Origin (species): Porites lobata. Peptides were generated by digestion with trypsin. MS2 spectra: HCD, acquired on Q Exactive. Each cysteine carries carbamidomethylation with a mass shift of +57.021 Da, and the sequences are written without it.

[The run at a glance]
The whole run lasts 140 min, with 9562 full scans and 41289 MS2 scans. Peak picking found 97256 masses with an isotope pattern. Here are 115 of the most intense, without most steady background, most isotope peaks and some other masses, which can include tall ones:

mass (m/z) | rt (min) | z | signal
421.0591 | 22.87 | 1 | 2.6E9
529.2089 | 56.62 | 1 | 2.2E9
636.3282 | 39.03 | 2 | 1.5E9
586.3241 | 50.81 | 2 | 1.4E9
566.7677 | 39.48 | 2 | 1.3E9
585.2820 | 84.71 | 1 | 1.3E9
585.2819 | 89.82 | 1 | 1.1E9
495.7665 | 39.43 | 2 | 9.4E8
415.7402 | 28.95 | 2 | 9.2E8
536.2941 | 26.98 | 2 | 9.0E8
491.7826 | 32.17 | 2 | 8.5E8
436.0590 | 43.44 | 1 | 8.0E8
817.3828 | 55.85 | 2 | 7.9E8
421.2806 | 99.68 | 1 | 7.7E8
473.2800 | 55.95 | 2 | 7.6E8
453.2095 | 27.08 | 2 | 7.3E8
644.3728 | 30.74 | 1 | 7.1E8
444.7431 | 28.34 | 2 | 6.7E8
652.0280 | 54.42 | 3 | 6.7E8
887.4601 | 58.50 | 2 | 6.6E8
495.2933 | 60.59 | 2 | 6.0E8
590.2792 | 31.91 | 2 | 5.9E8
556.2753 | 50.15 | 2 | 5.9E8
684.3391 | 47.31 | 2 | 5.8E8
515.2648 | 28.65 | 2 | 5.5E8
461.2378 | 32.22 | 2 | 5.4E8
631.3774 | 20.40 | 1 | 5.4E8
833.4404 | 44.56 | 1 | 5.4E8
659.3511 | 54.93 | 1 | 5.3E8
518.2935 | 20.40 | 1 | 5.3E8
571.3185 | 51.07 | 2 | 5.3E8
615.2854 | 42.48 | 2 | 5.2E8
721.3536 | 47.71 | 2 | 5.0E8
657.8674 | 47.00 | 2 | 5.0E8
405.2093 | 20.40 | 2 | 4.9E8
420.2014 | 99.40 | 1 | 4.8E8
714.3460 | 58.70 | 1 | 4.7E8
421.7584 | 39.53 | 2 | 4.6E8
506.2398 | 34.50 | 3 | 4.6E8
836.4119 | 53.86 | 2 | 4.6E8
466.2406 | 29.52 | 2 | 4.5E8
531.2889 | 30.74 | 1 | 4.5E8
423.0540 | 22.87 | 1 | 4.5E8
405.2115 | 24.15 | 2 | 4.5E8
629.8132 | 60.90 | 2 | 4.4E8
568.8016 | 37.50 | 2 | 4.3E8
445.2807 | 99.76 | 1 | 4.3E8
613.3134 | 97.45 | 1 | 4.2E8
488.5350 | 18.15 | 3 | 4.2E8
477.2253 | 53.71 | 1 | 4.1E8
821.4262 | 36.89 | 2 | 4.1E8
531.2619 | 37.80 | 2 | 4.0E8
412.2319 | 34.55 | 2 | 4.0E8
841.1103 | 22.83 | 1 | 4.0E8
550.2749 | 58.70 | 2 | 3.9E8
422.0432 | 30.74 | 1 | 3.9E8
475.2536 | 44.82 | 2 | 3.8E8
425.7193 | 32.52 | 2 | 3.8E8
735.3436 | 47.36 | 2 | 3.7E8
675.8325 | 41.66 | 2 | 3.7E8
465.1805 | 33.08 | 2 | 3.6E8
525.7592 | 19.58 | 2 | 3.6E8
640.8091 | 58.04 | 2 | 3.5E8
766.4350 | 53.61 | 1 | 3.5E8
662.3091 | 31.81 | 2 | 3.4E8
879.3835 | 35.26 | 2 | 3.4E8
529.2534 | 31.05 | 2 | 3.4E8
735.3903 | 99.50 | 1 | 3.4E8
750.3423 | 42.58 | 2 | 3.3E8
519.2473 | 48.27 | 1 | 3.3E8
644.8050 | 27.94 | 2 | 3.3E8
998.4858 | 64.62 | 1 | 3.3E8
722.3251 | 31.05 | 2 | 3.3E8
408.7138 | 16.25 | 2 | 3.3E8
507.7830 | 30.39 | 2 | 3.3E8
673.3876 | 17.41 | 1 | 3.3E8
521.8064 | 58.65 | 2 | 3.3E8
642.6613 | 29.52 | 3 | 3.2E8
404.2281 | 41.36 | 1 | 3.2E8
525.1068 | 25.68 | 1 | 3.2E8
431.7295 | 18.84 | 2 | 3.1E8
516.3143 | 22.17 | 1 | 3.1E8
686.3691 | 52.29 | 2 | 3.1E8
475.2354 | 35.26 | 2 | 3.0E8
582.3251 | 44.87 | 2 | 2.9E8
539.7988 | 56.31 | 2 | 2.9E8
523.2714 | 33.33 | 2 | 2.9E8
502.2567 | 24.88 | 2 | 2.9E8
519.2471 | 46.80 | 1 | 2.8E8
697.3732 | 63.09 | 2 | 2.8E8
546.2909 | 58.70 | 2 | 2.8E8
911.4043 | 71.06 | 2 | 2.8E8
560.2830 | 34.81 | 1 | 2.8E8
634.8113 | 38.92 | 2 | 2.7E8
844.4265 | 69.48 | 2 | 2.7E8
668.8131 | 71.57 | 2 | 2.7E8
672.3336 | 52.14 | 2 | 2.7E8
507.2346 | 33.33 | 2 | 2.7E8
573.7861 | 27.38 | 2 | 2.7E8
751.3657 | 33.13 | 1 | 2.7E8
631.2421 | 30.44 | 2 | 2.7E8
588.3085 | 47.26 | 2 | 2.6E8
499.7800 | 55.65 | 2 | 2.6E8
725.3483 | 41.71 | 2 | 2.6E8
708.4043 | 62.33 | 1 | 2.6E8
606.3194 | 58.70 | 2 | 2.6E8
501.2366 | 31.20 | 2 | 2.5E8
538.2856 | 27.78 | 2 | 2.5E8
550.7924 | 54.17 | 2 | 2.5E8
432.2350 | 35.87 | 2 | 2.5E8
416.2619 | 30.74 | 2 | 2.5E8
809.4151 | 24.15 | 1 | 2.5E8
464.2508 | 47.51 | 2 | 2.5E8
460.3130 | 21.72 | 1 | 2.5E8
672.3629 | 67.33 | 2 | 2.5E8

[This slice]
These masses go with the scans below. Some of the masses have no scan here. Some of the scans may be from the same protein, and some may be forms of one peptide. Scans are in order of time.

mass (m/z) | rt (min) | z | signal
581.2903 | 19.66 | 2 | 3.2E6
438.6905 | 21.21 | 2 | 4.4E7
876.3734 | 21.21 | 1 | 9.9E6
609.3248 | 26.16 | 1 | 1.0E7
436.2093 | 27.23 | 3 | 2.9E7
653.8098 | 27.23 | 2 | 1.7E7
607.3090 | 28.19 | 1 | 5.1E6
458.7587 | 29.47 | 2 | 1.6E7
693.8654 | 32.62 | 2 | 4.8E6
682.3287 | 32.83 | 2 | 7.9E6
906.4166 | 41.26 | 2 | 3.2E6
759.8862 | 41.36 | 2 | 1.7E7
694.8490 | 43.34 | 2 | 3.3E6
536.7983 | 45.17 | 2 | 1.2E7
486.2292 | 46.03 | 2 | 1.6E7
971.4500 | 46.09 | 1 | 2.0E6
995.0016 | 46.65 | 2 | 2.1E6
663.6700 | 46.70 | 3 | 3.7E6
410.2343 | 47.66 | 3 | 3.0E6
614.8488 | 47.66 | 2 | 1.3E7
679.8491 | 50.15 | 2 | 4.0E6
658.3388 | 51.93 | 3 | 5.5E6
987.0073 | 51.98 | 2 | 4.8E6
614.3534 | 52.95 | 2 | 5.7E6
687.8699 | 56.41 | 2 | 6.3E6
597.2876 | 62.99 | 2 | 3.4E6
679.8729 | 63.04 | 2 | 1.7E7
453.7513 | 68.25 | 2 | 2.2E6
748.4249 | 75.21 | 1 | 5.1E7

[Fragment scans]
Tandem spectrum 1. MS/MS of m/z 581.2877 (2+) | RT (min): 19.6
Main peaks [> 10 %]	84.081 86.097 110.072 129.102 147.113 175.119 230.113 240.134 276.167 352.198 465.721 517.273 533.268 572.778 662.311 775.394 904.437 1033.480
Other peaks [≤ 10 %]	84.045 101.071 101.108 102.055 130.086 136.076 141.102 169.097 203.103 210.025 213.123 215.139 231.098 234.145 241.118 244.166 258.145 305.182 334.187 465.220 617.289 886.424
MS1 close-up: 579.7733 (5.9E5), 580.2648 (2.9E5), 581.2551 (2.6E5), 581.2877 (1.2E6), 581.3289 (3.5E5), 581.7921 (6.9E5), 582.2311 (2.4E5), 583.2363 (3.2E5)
Ion assignments: 175.119 = y1, 276.167 = y2, 533.268 = y4, 662.311 = y5, 775.394 = y6, 904.437 = y7, 1033.480 = y8, 258.145 = b2, 240.134 = b2-H2O, 241.118 = b2-NH3, 101.108 = a1, 572.778 = parent-NH3^2, 84.045 = E-H2O immonium, 84.081 = K-NH3 immonium, 86.097 = L/I immonium, 101.071 = Q immonium, 102.055 = E immonium
Peptide: KEELEQETR, 0.90
Protein: FERM domain-containing protein (PLOB_00032309, A0ABN8NYM4)

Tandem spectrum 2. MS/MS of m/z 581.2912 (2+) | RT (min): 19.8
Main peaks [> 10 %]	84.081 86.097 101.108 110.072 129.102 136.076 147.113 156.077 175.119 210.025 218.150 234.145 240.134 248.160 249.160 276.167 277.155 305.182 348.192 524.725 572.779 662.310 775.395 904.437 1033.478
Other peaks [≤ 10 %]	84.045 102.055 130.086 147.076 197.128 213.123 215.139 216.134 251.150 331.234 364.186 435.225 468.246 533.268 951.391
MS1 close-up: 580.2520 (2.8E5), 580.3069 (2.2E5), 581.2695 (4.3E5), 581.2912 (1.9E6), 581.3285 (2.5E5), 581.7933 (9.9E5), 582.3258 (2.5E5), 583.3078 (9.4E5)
Same precursor as scan 1 and at about the same time. The peaks in common include scan 1's y1, y2, y4, y5, y6, y7 and y8.
Ion assignments: 175.119 = y1, 276.167 = y2, 533.268 = y4, 662.310 = y5, 775.395 = y6, 904.437 = y7, 1033.478 = y8, 240.134 = b2-H2O, 101.108 = a1, 572.779 = parent-NH3^2, 84.045 = E-H2O immonium, 84.081 = K-NH3 immonium, 86.097 = L/I immonium, 102.055 = E immonium
Peptide: KEELEQETR, 0.99
Protein: FERM domain-containing protein (PLOB_00032309, A0ABN8NYM4)

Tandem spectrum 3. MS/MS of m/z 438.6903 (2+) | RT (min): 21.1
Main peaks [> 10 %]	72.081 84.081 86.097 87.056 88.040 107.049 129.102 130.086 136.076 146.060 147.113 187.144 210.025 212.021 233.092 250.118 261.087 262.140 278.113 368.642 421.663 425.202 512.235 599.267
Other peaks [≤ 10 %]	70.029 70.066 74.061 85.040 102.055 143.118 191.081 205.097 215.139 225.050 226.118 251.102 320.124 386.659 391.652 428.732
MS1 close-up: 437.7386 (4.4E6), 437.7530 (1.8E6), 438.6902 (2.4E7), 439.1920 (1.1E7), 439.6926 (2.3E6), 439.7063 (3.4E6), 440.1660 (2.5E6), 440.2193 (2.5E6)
Ion assignments: 147.113 = y1, 262.140 = y2, 425.202 = y3, 512.235 = y4, 599.267 = y5, 278.113 = b2, 129.102 = y1-H2O, 130.086 = y1-NH3, 261.087 = b2-NH3, 87.056 = a1, 250.118 = a2, 233.092 = int(YS-H2O), 251.102 = int(YS), 84.081 = K-NH3 immonium, 88.040 = D immonium, 136.076 = Y immonium
Peptide: NYSSYDK, 0.99
Protein: FERM domain-containing protein (PLOB_00032309, A0ABN8NYM4)

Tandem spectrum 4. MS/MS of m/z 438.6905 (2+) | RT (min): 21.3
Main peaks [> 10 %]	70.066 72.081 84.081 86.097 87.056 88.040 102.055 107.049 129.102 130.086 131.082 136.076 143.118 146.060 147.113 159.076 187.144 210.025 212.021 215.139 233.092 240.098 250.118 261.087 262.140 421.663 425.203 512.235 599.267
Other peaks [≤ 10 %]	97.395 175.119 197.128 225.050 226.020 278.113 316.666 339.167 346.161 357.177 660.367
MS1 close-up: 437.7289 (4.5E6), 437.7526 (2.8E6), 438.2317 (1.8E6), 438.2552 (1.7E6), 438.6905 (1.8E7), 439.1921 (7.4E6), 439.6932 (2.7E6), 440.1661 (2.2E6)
Same precursor as scan 3 and at about the same time. Recurring here: scan 3's b2, y1, y2, y3, y4 and y5.
Ion assignments: 147.113 = y1, 262.140 = y2, 425.203 = y3, 512.235 = y4, 599.267 = y5, 278.113 = b2, 129.102 = y1-H2O, 130.086 = y1-NH3, 261.087 = b2-NH3, 87.056 = a1, 250.118 = a2, 84.081 = K-NH3 immonium, 88.040 = D immonium, 136.076 = Y immonium
Peptide: NYSSYDK, 0.99
Protein: FERM domain-containing protein (PLOB_00032309, A0ABN8NYM4)

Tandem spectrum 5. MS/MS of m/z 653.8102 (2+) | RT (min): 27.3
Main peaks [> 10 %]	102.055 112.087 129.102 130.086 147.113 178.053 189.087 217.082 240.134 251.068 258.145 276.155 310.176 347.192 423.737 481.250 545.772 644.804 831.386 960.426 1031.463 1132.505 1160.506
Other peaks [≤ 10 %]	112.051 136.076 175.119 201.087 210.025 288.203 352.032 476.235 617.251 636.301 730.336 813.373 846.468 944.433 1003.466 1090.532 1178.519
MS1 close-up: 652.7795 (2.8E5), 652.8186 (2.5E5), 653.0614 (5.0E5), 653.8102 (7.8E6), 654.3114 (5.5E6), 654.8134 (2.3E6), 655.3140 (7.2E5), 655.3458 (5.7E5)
Ion assignments: 147.113 = y1, 276.155 = y2, 347.192 = y3, 476.235 = y4, 846.468 = y7, 423.737 = y7^2, 481.250 = y8^2, 1090.532 = y9, 545.772 = y9^2, 217.082 = b2, 617.251 = b5, 730.336 = b6, 831.386 = b7, 960.426 = b8, 1031.463 = b9, 1160.506 = b10, 129.102 = y1-H2O, 130.086 = y1-NH3, 258.145 = y2-H2O, 813.373 = b7-H2O, 189.087 = a2, 1003.466 = a9, 1132.505 = a10, 644.804 = parent-H2O^2, 201.087 = int(EA), 102.055 = E immonium, 112.087 = R-NH3 immonium
Peptide: SEEDRLTEAEK, 0.99
Protein: FERM domain-containing protein (PLOB_00032309, A0ABN8NYM4)

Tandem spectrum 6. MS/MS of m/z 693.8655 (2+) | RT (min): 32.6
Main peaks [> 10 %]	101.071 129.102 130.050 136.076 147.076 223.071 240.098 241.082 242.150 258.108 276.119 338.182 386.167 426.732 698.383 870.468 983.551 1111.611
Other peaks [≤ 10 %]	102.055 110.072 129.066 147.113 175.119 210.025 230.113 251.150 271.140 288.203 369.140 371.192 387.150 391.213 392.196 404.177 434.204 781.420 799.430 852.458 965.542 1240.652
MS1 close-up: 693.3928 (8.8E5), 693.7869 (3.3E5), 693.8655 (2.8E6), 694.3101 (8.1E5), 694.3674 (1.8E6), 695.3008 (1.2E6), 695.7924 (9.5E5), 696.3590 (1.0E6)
Ion assignments: 147.076 = y1, 276.119 = y2, 404.177 = y3, 698.383 = b6, 799.430 = b7, 870.468 = b8, 983.551 = b9, 1111.611 = b10, 1240.652 = b11, 129.066 = y1-H2O, 130.050 = y1-NH3, 258.108 = y2-H2O, 386.167 = y3-H2O, 387.150 = y3-NH3, 781.420 = b7-H2O, 391.213 = b7-H2O^2, 852.458 = b8-H2O, 426.732 = b8-H2O^2, 965.542 = b9-H2O, 242.150 = int(LQ), 371.192 = int(LQE), 101.071 = Q immonium, 102.055 = E immonium
Peptide: KLQEQATALQEQ, 0.99
Protein: FERM domain-containing protein (PLOB_00032309, A0ABN8NYM4)

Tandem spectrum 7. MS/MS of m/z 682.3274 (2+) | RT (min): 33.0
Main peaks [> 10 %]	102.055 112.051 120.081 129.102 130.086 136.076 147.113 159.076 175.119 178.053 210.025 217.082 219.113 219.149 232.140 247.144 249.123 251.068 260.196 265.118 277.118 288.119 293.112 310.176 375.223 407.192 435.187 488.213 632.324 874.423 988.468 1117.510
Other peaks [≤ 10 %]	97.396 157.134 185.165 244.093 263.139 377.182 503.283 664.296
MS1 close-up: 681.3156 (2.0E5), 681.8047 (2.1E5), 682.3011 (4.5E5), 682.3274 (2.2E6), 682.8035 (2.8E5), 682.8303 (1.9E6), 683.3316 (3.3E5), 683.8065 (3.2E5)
Ion assignments: 147.113 = y1, 260.196 = y2, 375.223 = y3, 503.283 = y4, 632.324 = y5, 874.423 = y7, 988.468 = y8, 1117.510 = y9, 247.144 = b2, 129.102 = y1-H2O, 130.086 = y1-NH3, 219.149 = a2, 244.093 = int(EN), 249.123 = int(FE-CO), 277.118 = int(FE), 102.055 = E immonium, 120.081 = F immonium
Peptide: VFENNQEQDLK, 0.99
Protein: PCI domain-containing protein (PLOB_00043551, A0ABN8PH17)

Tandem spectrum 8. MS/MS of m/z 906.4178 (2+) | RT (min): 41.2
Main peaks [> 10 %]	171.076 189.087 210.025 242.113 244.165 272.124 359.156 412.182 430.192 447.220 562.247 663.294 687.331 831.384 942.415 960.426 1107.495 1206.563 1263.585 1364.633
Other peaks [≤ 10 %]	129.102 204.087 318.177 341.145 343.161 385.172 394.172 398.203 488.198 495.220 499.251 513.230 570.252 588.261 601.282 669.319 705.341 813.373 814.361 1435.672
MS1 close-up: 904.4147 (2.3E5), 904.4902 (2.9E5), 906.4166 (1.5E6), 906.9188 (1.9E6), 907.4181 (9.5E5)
Ion assignments: 318.177 = y3, 447.220 = y4, 562.247 = y5, 663.294 = y6, 831.384 = y8, 960.426 = y9, 1107.495 = y10, 1206.563 = y11, 1263.585 = y12, 1364.633 = y13, 1435.672 = y14, 189.087 = b2, 705.341 = b8, 129.102 = y1-H2O, 813.373 = y8-H2O, 814.361 = y8-NH3, 942.415 = y9-H2O, 171.076 = b2-H2O, 272.124 = b3-H2O, 359.156 = b4-H2O, 430.192 = b5-H2O, 588.261 = b7-H2O, 687.331 = b8-H2O, 385.172 = int(PATD)
Peptide: TSTSATGVFEPATDEGNK, 0.99
Protein: PCI domain-containing protein (PLOB_00043551, A0ABN8PH17)

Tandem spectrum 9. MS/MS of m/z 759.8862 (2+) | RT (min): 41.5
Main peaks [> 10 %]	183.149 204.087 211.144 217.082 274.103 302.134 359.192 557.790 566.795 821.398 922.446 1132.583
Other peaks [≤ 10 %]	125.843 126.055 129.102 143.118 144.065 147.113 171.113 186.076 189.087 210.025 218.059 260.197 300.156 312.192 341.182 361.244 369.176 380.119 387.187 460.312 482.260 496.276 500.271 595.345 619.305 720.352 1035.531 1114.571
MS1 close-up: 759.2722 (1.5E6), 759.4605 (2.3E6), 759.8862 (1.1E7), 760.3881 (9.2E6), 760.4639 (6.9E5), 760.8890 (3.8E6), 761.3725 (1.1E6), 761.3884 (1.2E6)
Ion assignments: nothing assigned
Peptide: no confident match

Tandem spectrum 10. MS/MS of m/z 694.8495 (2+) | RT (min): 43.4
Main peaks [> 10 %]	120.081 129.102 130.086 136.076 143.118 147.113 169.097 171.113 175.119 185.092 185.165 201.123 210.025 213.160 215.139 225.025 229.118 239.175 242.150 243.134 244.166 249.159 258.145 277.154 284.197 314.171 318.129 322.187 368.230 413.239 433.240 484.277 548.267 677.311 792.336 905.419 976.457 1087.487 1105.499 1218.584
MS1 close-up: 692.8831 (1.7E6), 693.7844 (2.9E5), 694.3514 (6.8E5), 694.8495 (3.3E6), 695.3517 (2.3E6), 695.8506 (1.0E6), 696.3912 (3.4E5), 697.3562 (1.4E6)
Ion assignments: 147.113 = y1, 433.240 = y4, 548.267 = y5, 677.311 = y6, 792.336 = y7, 905.419 = y8, 976.457 = y9, 1105.499 = y10, 1218.584 = y11, 171.113 = b2, 284.197 = b3, 413.239 = b4, 484.277 = b5, 129.102 = y1-H2O, 130.086 = y1-NH3, 258.145 = y2-NH3, 1087.487 = y10-H2O, 143.118 = a2, 185.165 = int(VL-CO), 201.123 = int(ID-CO), 213.160 = int(VL), 215.139 = int(LE-CO), 229.118 = int(ID), 243.134 = int(LE), 314.171 = int(LEA)
Peptide: AVLEAIDEDGTQK, 0.99
Protein: Alanine--glyoxylate aminotransferase 2, mitochondrial (PLOB_00035440, A0ABN8N0H4)

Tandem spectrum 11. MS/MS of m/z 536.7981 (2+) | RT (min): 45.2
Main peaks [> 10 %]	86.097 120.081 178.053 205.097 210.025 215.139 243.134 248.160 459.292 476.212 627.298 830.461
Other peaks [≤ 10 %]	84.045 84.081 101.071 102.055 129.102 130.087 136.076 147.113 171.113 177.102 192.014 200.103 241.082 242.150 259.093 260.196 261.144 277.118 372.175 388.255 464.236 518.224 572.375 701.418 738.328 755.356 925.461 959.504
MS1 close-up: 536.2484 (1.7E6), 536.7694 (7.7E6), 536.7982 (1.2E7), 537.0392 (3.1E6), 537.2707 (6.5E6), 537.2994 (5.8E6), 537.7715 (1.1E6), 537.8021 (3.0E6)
Ion assignments: 147.113 = y1, 260.196 = y2, 388.255 = y3, 459.292 = y4, 572.375 = y5, 701.418 = y6, 830.461 = y7, 959.504 = y8, 243.134 = b2, 372.175 = b3, 129.102 = y1-H2O, 130.087 = y1-NH3, 215.139 = a2, 200.103 = int(AQ), 241.082 = int(EE-H2O), 242.150 = int(QL), 259.093 = int(EE), 84.045 = E-H2O immonium, 84.081 = K-NH3 immonium, 86.097 = L/I immonium, 101.071 = Q immonium, 102.055 = E immonium
Peptide: LEEEIAQLK, 0.99
Protein: FERM domain-containing protein (PLOB_00032309, A0ABN8NYM4)

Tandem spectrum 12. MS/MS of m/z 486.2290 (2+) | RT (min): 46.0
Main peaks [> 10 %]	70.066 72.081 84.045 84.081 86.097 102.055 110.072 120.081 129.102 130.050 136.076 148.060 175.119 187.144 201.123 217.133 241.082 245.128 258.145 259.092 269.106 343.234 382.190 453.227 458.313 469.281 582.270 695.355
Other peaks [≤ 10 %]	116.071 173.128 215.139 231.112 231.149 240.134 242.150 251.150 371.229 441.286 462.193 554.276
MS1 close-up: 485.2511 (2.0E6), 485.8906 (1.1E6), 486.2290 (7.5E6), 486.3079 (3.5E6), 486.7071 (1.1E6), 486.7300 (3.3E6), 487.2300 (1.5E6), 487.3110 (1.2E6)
Ion assignments: 148.060 = y1, 269.106 = b2, 382.190 = b3, 453.227 = b4, 582.270 = b5, 695.355 = b6, 130.050 = y1-H2O, 259.092 = y2-H2O, 554.276 = a5, 251.150 = int(HL), 84.045 = E-H2O immonium, 86.097 = L/I immonium, 102.055 = E immonium, 110.072 = H immonium
Peptide: MHLAEIEE, 0.99
Protein: FERM domain-containing protein (PLOB_00032309, A0ABN8NYM4)

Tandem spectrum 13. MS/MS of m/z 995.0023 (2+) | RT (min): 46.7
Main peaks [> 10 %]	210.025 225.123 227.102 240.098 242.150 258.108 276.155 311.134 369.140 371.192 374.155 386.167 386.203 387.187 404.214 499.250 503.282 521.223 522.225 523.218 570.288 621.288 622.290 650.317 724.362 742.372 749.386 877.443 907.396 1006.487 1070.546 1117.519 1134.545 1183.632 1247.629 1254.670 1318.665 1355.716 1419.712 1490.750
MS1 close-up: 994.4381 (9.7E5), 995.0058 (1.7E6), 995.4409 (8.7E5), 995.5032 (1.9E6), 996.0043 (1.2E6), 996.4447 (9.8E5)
Ion assignments: 276.155 = y2, 404.214 = y3, 503.282 = y4, 650.317 = y5, 749.386 = y6, 877.443 = y7, 1006.487 = y8, 1134.545 = y9, 1247.629 = y10, 1318.665 = y11, 1419.712 = y12, 1490.750 = y13, 242.150 = b2, 371.192 = b3, 499.250 = b4, 570.288 = b5, 742.372 = b7, 386.203 = y3-H2O, 387.187 = y3-NH3, 1070.546 = y9-CH4SO, 1117.519 = y9-NH3, 1183.632 = y10-CH4SO, 1254.670 = y11-CH4SO, 1355.716 = y12-CH4SO, 225.123 = b2-NH3, 724.362 = b7-H2O, 240.098 = int(QE-H2O), 258.108 = int(QE), 386.167 = int(QEQ)
Peptide: LQEQATALQEQVM[Oxidation]VQEK, 0.99
Protein: FERM domain-containing protein (PLOB_00032309, A0ABN8NYM4)

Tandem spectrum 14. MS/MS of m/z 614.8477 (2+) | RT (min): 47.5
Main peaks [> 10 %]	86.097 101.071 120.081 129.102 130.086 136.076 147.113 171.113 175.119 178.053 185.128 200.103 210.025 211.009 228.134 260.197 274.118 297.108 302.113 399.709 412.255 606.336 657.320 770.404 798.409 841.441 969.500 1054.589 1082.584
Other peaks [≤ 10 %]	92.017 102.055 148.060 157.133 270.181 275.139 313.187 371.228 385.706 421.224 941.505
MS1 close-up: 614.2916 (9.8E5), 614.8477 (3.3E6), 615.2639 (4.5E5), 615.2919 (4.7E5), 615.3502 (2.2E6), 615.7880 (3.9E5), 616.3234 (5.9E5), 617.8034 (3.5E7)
Ion assignments: 147.113 = y1, 260.197 = y2, 657.320 = b5, 770.404 = b6, 385.706 = b6^2, 841.441 = b7, 421.224 = b7^2, 969.500 = b8, 1082.584 = b9, 129.102 = y1-H2O, 130.086 = y1-NH3, 371.228 = y3-NH3, 941.505 = a8, 1054.589 = a9, 606.336 = parent-NH3^2, 157.133 = int(IA-CO), 185.128 = int(IA), 200.103 = int(AQ), 313.187 = int(IAQ), 86.097 = L/I immonium, 101.071 = Q immonium, 102.055 = E immonium
Peptide: RLEEEIAQLK, 0.99
Protein: FERM domain-containing protein (PLOB_00032309, A0ABN8NYM4)

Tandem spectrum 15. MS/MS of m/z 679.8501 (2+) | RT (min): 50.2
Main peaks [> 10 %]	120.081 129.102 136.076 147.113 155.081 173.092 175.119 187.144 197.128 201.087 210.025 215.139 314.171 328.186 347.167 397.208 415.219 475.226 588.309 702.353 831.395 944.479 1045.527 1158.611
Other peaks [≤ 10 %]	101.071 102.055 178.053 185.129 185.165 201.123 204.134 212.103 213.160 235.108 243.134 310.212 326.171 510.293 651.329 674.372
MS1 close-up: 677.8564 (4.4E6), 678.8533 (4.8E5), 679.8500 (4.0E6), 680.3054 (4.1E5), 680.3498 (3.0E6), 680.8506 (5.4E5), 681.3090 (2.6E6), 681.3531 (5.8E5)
Ion assignments: 175.119 = y1, 347.167 = y3, 475.226 = y4, 588.309 = y5, 702.353 = y6, 831.395 = y7, 944.479 = y8, 1045.527 = y9, 1158.611 = y10, 201.087 = b2, 314.171 = b3, 415.219 = b4, 397.208 = b4-H2O, 510.293 = b5-H2O, 173.092 = a2, 187.144 = int(LT-CO), 197.128 = int(LT-H2O), 215.139 = int(LT), 243.134 = int(EL), 101.071 = Q immonium, 102.055 = E immonium
Peptide: AELTIENIQGDR, 0.99
Protein: FERM domain-containing protein (PLOB_00032309, A0ABN8NYM4)

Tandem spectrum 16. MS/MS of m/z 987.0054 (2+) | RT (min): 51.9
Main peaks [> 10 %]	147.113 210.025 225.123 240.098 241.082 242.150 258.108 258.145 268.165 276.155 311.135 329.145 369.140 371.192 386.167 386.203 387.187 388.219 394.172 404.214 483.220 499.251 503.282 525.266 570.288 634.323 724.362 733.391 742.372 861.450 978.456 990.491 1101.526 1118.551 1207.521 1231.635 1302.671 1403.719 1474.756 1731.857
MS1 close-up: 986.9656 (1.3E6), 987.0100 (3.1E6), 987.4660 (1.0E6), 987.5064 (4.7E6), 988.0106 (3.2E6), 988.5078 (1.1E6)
Compared with scan 13, the neutral mass is about 15.99 Da lighter. The peaks in common include scan 13's b2, b3, b4, b5, b7, y2, y3 and y4. Shifted by that mass: scan 13's y5 to 634.323, y6 to 733.391, y7 to 861.450, y8 to 990.491, y9 to 1118.551.
Ion assignments: 147.113 = y1, 276.155 = y2, 404.214 = y3, 503.282 = y4, 634.323 = y5, 733.391 = y6, 861.450 = y7, 990.491 = y8, 1118.551 = y9, 1231.635 = y10, 1302.671 = y11, 1403.719 = y12, 1474.756 = y13, 1731.857 = y15, 242.150 = b2, 371.192 = b3, 499.251 = b4, 570.288 = b5, 742.372 = b7, 258.145 = y2-H2O, 386.203 = y3-H2O, 387.187 = y3-NH3, 1101.526 = y9-NH3, 225.123 = b2-NH3, 724.362 = b7-H2O, 240.098 = int(QE-H2O), 258.108 = int(QE), 311.135 = int(EQA-H2O), 329.145 = int(EQA), 386.167 = int(QEQ)
Peptide: LQEQATALQEQVMVQEK, 0.99
Protein: FERM domain-containing protein (PLOB_00032309, A0ABN8NYM4)

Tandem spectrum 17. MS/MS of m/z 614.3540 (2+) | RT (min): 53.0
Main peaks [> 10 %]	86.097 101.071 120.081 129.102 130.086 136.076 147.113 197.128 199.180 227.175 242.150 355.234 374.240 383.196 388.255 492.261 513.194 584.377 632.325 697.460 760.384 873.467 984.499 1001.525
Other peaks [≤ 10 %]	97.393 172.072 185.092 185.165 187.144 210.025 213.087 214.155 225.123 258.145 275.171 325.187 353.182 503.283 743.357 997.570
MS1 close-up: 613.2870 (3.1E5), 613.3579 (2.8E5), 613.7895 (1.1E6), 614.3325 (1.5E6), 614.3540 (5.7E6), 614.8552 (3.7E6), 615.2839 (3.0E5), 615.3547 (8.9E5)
Ion assignments: 147.113 = y1, 275.171 = y2, 388.255 = y3, 503.283 = y4, 632.325 = y5, 760.384 = y6, 873.467 = y7, 1001.525 = y8, 227.175 = b2, 355.234 = b3, 129.102 = y1-H2O, 130.086 = y1-NH3, 258.145 = y2-NH3, 743.357 = y6-NH3, 984.499 = y8-NH3, 492.261 = y8-H2O^2, 199.180 = a2, 214.155 = int(LQ-CO), 242.150 = int(LQ), 86.097 = L/I immonium, 101.071 = Q immonium
Peptide: LLQLQEDLQK, 0.99
Protein: FERM domain-containing protein (PLOB_00032309, A0ABN8NYM4)

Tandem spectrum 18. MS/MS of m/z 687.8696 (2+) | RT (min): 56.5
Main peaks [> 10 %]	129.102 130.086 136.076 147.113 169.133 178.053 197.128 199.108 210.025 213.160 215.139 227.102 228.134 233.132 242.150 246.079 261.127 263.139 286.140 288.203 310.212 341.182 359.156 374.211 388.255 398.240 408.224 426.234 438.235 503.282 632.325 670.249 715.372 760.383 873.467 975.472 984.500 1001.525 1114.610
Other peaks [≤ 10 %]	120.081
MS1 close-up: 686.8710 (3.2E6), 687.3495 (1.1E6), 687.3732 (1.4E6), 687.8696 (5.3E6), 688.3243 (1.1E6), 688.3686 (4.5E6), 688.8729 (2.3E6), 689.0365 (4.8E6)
Relative to scan 17, this peptide measures about 147.03 Da heavier. The peaks in common include scan 17's y1, y3, y4, y5, y6, y7 and y8. Shifted by that mass: scan 17's b2 to 374.211 (b3 here).
Ion assignments: 147.113 = y1, 388.255 = y3, 503.282 = y4, 632.325 = y5, 760.383 = y6, 873.467 = y7, 1001.525 = y8, 1114.610 = y9, 261.127 = b2, 374.211 = b3, 129.102 = y1-H2O, 130.086 = y1-NH3, 984.500 = y8-NH3, 197.128 = b2-CH4SO, 310.212 = b3-CH4SO, 233.132 = a2, 242.150 = int(LQ)
Peptide: M[Oxidation]LLQLQEDLQK, 0.99
Protein: FERM domain-containing protein (PLOB_00032309, A0ABN8NYM4)

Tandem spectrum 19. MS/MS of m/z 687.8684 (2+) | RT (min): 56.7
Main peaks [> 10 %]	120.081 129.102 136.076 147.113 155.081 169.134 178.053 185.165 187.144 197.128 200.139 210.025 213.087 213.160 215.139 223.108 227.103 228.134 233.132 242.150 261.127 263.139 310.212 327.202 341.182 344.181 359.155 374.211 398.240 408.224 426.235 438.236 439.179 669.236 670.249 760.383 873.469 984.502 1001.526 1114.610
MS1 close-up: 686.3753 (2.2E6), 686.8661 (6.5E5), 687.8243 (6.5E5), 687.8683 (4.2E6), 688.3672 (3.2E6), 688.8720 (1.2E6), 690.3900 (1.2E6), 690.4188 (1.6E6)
Same precursor as scan 18 and at about the same time. The peaks in common include scan 18's b2, b3, y1, y6, y7, y8 and y9.
Ion assignments: 147.113 = y1, 760.383 = y6, 873.469 = y7, 1001.526 = y8, 1114.610 = y9, 261.127 = b2, 374.211 = b3, 129.102 = y1-H2O, 984.502 = y8-NH3, 197.128 = b2-CH4SO, 310.212 = b3-CH4SO, 233.132 = a2
Peptide: M[Oxidation]LLQLQEDLQK, 0.99
Protein: FERM domain-containing protein (PLOB_00032309, A0ABN8NYM4)

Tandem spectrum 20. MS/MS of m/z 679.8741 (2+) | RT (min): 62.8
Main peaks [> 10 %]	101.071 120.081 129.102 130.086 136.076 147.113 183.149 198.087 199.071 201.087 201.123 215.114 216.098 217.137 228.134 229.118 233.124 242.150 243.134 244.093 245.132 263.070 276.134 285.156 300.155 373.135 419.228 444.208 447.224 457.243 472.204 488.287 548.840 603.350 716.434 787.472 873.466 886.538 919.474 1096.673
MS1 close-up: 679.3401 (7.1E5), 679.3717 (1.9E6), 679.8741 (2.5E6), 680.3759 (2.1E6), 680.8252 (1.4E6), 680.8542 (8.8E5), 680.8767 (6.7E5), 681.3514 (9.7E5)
Against scan 19, the neutral mass is about 15.99 Da lighter. Shared peaks include that scan's y1 and y7. Moved by the same mass: scan 19's b2 to 245.132.
Ion assignments: 147.113 = y1, 873.466 = y7, 245.132 = b2, 129.102 = y1-H2O, 130.086 = y1-NH3, 217.137 = a2, 101.071 = Q immonium
Peptide: MLLQLQEDLQK, 0.80
Protein: FERM domain-containing protein (PLOB_00032309, A0ABN8NYM4), if the peptide is right

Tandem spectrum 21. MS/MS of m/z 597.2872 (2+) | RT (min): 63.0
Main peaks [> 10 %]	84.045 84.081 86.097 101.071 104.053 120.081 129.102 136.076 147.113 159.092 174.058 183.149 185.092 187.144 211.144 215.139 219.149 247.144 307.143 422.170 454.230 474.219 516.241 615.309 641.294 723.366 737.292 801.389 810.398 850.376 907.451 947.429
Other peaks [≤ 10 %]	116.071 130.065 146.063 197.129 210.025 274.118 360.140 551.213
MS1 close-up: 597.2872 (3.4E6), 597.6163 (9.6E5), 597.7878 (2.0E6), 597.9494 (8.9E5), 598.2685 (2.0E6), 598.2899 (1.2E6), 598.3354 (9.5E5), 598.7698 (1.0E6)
Ion assignments: 147.113 = y1, 307.143 = y2, 422.170 = y3, 551.213 = y4, 737.292 = y5, 850.376 = y6, 947.429 = y7, 474.219 = y7^2, 247.144 = b2, 129.102 = y1-H2O, 219.149 = a2, 183.149 = int(PI-CO), 197.129 = int(VP), 211.144 = int(PI), 641.294 = int(PIWED), 84.045 = E-H2O immonium, 84.081 = K-NH3 immonium, 86.097 = L/I immonium, 120.081 = F immonium, 159.092 = W immonium
Peptide: FVPIWEDCK, 0.99
Protein: Alanine--glyoxylate aminotransferase 2, mitochondrial (PLOB_00035440, A0ABN8N0H4)

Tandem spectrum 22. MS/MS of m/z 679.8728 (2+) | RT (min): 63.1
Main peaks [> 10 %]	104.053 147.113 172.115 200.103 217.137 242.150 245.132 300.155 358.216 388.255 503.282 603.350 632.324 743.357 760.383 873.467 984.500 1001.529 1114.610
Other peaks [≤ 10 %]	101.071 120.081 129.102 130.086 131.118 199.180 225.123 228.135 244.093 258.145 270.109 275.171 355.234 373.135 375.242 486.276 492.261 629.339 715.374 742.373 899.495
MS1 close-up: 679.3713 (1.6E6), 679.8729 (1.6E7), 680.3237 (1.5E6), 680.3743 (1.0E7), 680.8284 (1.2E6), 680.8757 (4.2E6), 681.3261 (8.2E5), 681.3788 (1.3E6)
Compared with scan 19, this peptide measures about 15.99 Da lighter. Recurring here: that scan's y1, y6, y7, y8 and y9. Moved by the same mass: that scan's b2 to 245.132, b3 to 358.216.
Ion assignments: 147.113 = y1, 275.171 = y2, 388.255 = y3, 503.282 = y4, 632.324 = y5, 760.383 = y6, 873.467 = y7, 1001.529 = y8, 1114.610 = y9, 245.132 = b2, 358.216 = b3, 486.276 = b4, 129.102 = y1-H2O, 130.086 = y1-NH3, 258.145 = y2-NH3, 742.373 = y6-H2O, 743.357 = y6-NH3, 984.500 = y8-NH3, 492.261 = y8-H2O^2, 217.137 = a2, 242.150 = int(LQ), 355.234 = int(LLQ), 373.135 = int(QED), 101.071 = Q immonium, 104.053 = M immonium
Peptide: MLLQLQEDLQK, 0.99
Protein: FERM domain-containing protein (PLOB_00032309, A0ABN8NYM4)

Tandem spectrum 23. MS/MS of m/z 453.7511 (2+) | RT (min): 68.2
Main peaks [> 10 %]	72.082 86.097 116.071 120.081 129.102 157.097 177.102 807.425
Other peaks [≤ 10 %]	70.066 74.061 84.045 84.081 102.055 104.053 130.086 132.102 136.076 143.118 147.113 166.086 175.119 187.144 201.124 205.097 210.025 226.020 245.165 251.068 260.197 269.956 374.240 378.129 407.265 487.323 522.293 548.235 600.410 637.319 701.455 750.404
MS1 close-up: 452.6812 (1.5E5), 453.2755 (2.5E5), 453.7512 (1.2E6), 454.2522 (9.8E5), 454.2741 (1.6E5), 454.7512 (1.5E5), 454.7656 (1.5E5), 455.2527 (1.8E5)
Ion assignments: 147.113 = y1, 260.197 = y2, 407.265 = y3, 522.293 = y4, 637.319 = y5, 750.404 = y6, 807.425 = y7, 157.097 = b2, 130.086 = y1-NH3, 129.102 = a2, 378.129 = int(DDF), 72.082 = V immonium, 84.081 = K-NH3 immonium, 86.097 = L/I immonium, 120.081 = F immonium
Peptide: VGLDDFLK, 0.99
Protein: DUF885 domain-containing protein (PLOB_00018730, A0ABN8NHH6)

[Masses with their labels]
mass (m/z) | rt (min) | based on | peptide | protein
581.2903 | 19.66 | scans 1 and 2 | KEELEQETR | FERM domain-containing protein (A0ABN8NYM4)
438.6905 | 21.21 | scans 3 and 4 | NYSSYDK | FERM domain-containing protein (A0ABN8NYM4)
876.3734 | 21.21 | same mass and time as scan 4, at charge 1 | NYSSYDK | FERM domain-containing protein (A0ABN8NYM4)
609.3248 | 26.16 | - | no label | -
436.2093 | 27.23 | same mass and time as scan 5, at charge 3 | SEEDRLTEAEK | FERM domain-containing protein (A0ABN8NYM4)
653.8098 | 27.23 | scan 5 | SEEDRLTEAEK | FERM domain-containing protein (A0ABN8NYM4)
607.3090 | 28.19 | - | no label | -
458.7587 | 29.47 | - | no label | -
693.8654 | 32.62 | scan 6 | KLQEQATALQEQ | FERM domain-containing protein (A0ABN8NYM4)
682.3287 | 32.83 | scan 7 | VFENNQEQDLK | PCI domain-containing protein (A0ABN8PH17)
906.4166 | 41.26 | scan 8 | TSTSATGVFEPATDEGNK | PCI domain-containing protein (A0ABN8PH17)
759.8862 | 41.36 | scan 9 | no label | -
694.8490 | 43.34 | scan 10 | AVLEAIDEDGTQK | Alanine--glyoxylate aminotransferase 2, mitochondrial (A0ABN8N0H4)
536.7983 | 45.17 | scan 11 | LEEEIAQLK | FERM domain-containing protein (A0ABN8NYM4)
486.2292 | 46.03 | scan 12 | MHLAEIEE | FERM domain-containing protein (A0ABN8NYM4)
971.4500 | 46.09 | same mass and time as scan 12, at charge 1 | MHLAEIEE | FERM domain-containing protein (A0ABN8NYM4)
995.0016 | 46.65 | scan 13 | LQEQATALQEQVM[Oxidation]VQEK | FERM domain-containing protein (A0ABN8NYM4)
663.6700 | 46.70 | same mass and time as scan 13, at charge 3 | LQEQATALQEQVM[Oxidation]VQEK | FERM domain-containing protein (A0ABN8NYM4)
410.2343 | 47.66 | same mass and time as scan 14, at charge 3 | RLEEEIAQLK | FERM domain-containing protein (A0ABN8NYM4)
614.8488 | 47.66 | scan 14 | RLEEEIAQLK | FERM domain-containing protein (A0ABN8NYM4)
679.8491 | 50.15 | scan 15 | AELTIENIQGDR | FERM domain-containing protein (A0ABN8NYM4)
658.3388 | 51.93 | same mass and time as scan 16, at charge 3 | LQEQATALQEQVMVQEK | FERM domain-containing protein (A0ABN8NYM4)
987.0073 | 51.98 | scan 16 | LQEQATALQEQVMVQEK | FERM domain-containing protein (A0ABN8NYM4)
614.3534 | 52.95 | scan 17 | LLQLQEDLQK | FERM domain-containing protein (A0ABN8NYM4)
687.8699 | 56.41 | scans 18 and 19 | M[Oxidation]LLQLQEDLQK | FERM domain-containing protein (A0ABN8NYM4)
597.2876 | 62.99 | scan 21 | FVPIWEDCK | Alanine--glyoxylate aminotransferase 2, mitochondrial (A0ABN8N0H4)
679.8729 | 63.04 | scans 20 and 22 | MLLQLQEDLQK | FERM domain-containing protein (A0ABN8NYM4)
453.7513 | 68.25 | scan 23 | VGLDDFLK | DUF885 domain-containing protein (A0ABN8NHH6)
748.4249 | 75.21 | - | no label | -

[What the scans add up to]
- Scans 1, 2, 3, 4, 5, 6, 11, 12, 13, 14, 15, 16, 17, 18, 19 and 22: 11 peptides of FERM domain-containing protein (PLOB_00032309, A0ABN8NYM4). These scans cover residues 337-346, 370-378, 386-393, 499-516, 528-550, 557-567 and 571-577 of its 611 residues. Scan 20 may belong here too.
- Scans 7 and 8: 2 peptides of PCI domain-containing protein (PLOB_00043551, A0ABN8PH17). These scans cover residues 211-221 and 328-345 of its 454 residues.
- Scans 10 and 21: 2 peptides of Alanine--glyoxylate aminotransferase 2, mitochondrial (PLOB_00035440, A0ABN8N0H4). These scans cover residues 465-477 and 530-538 of its 585 residues.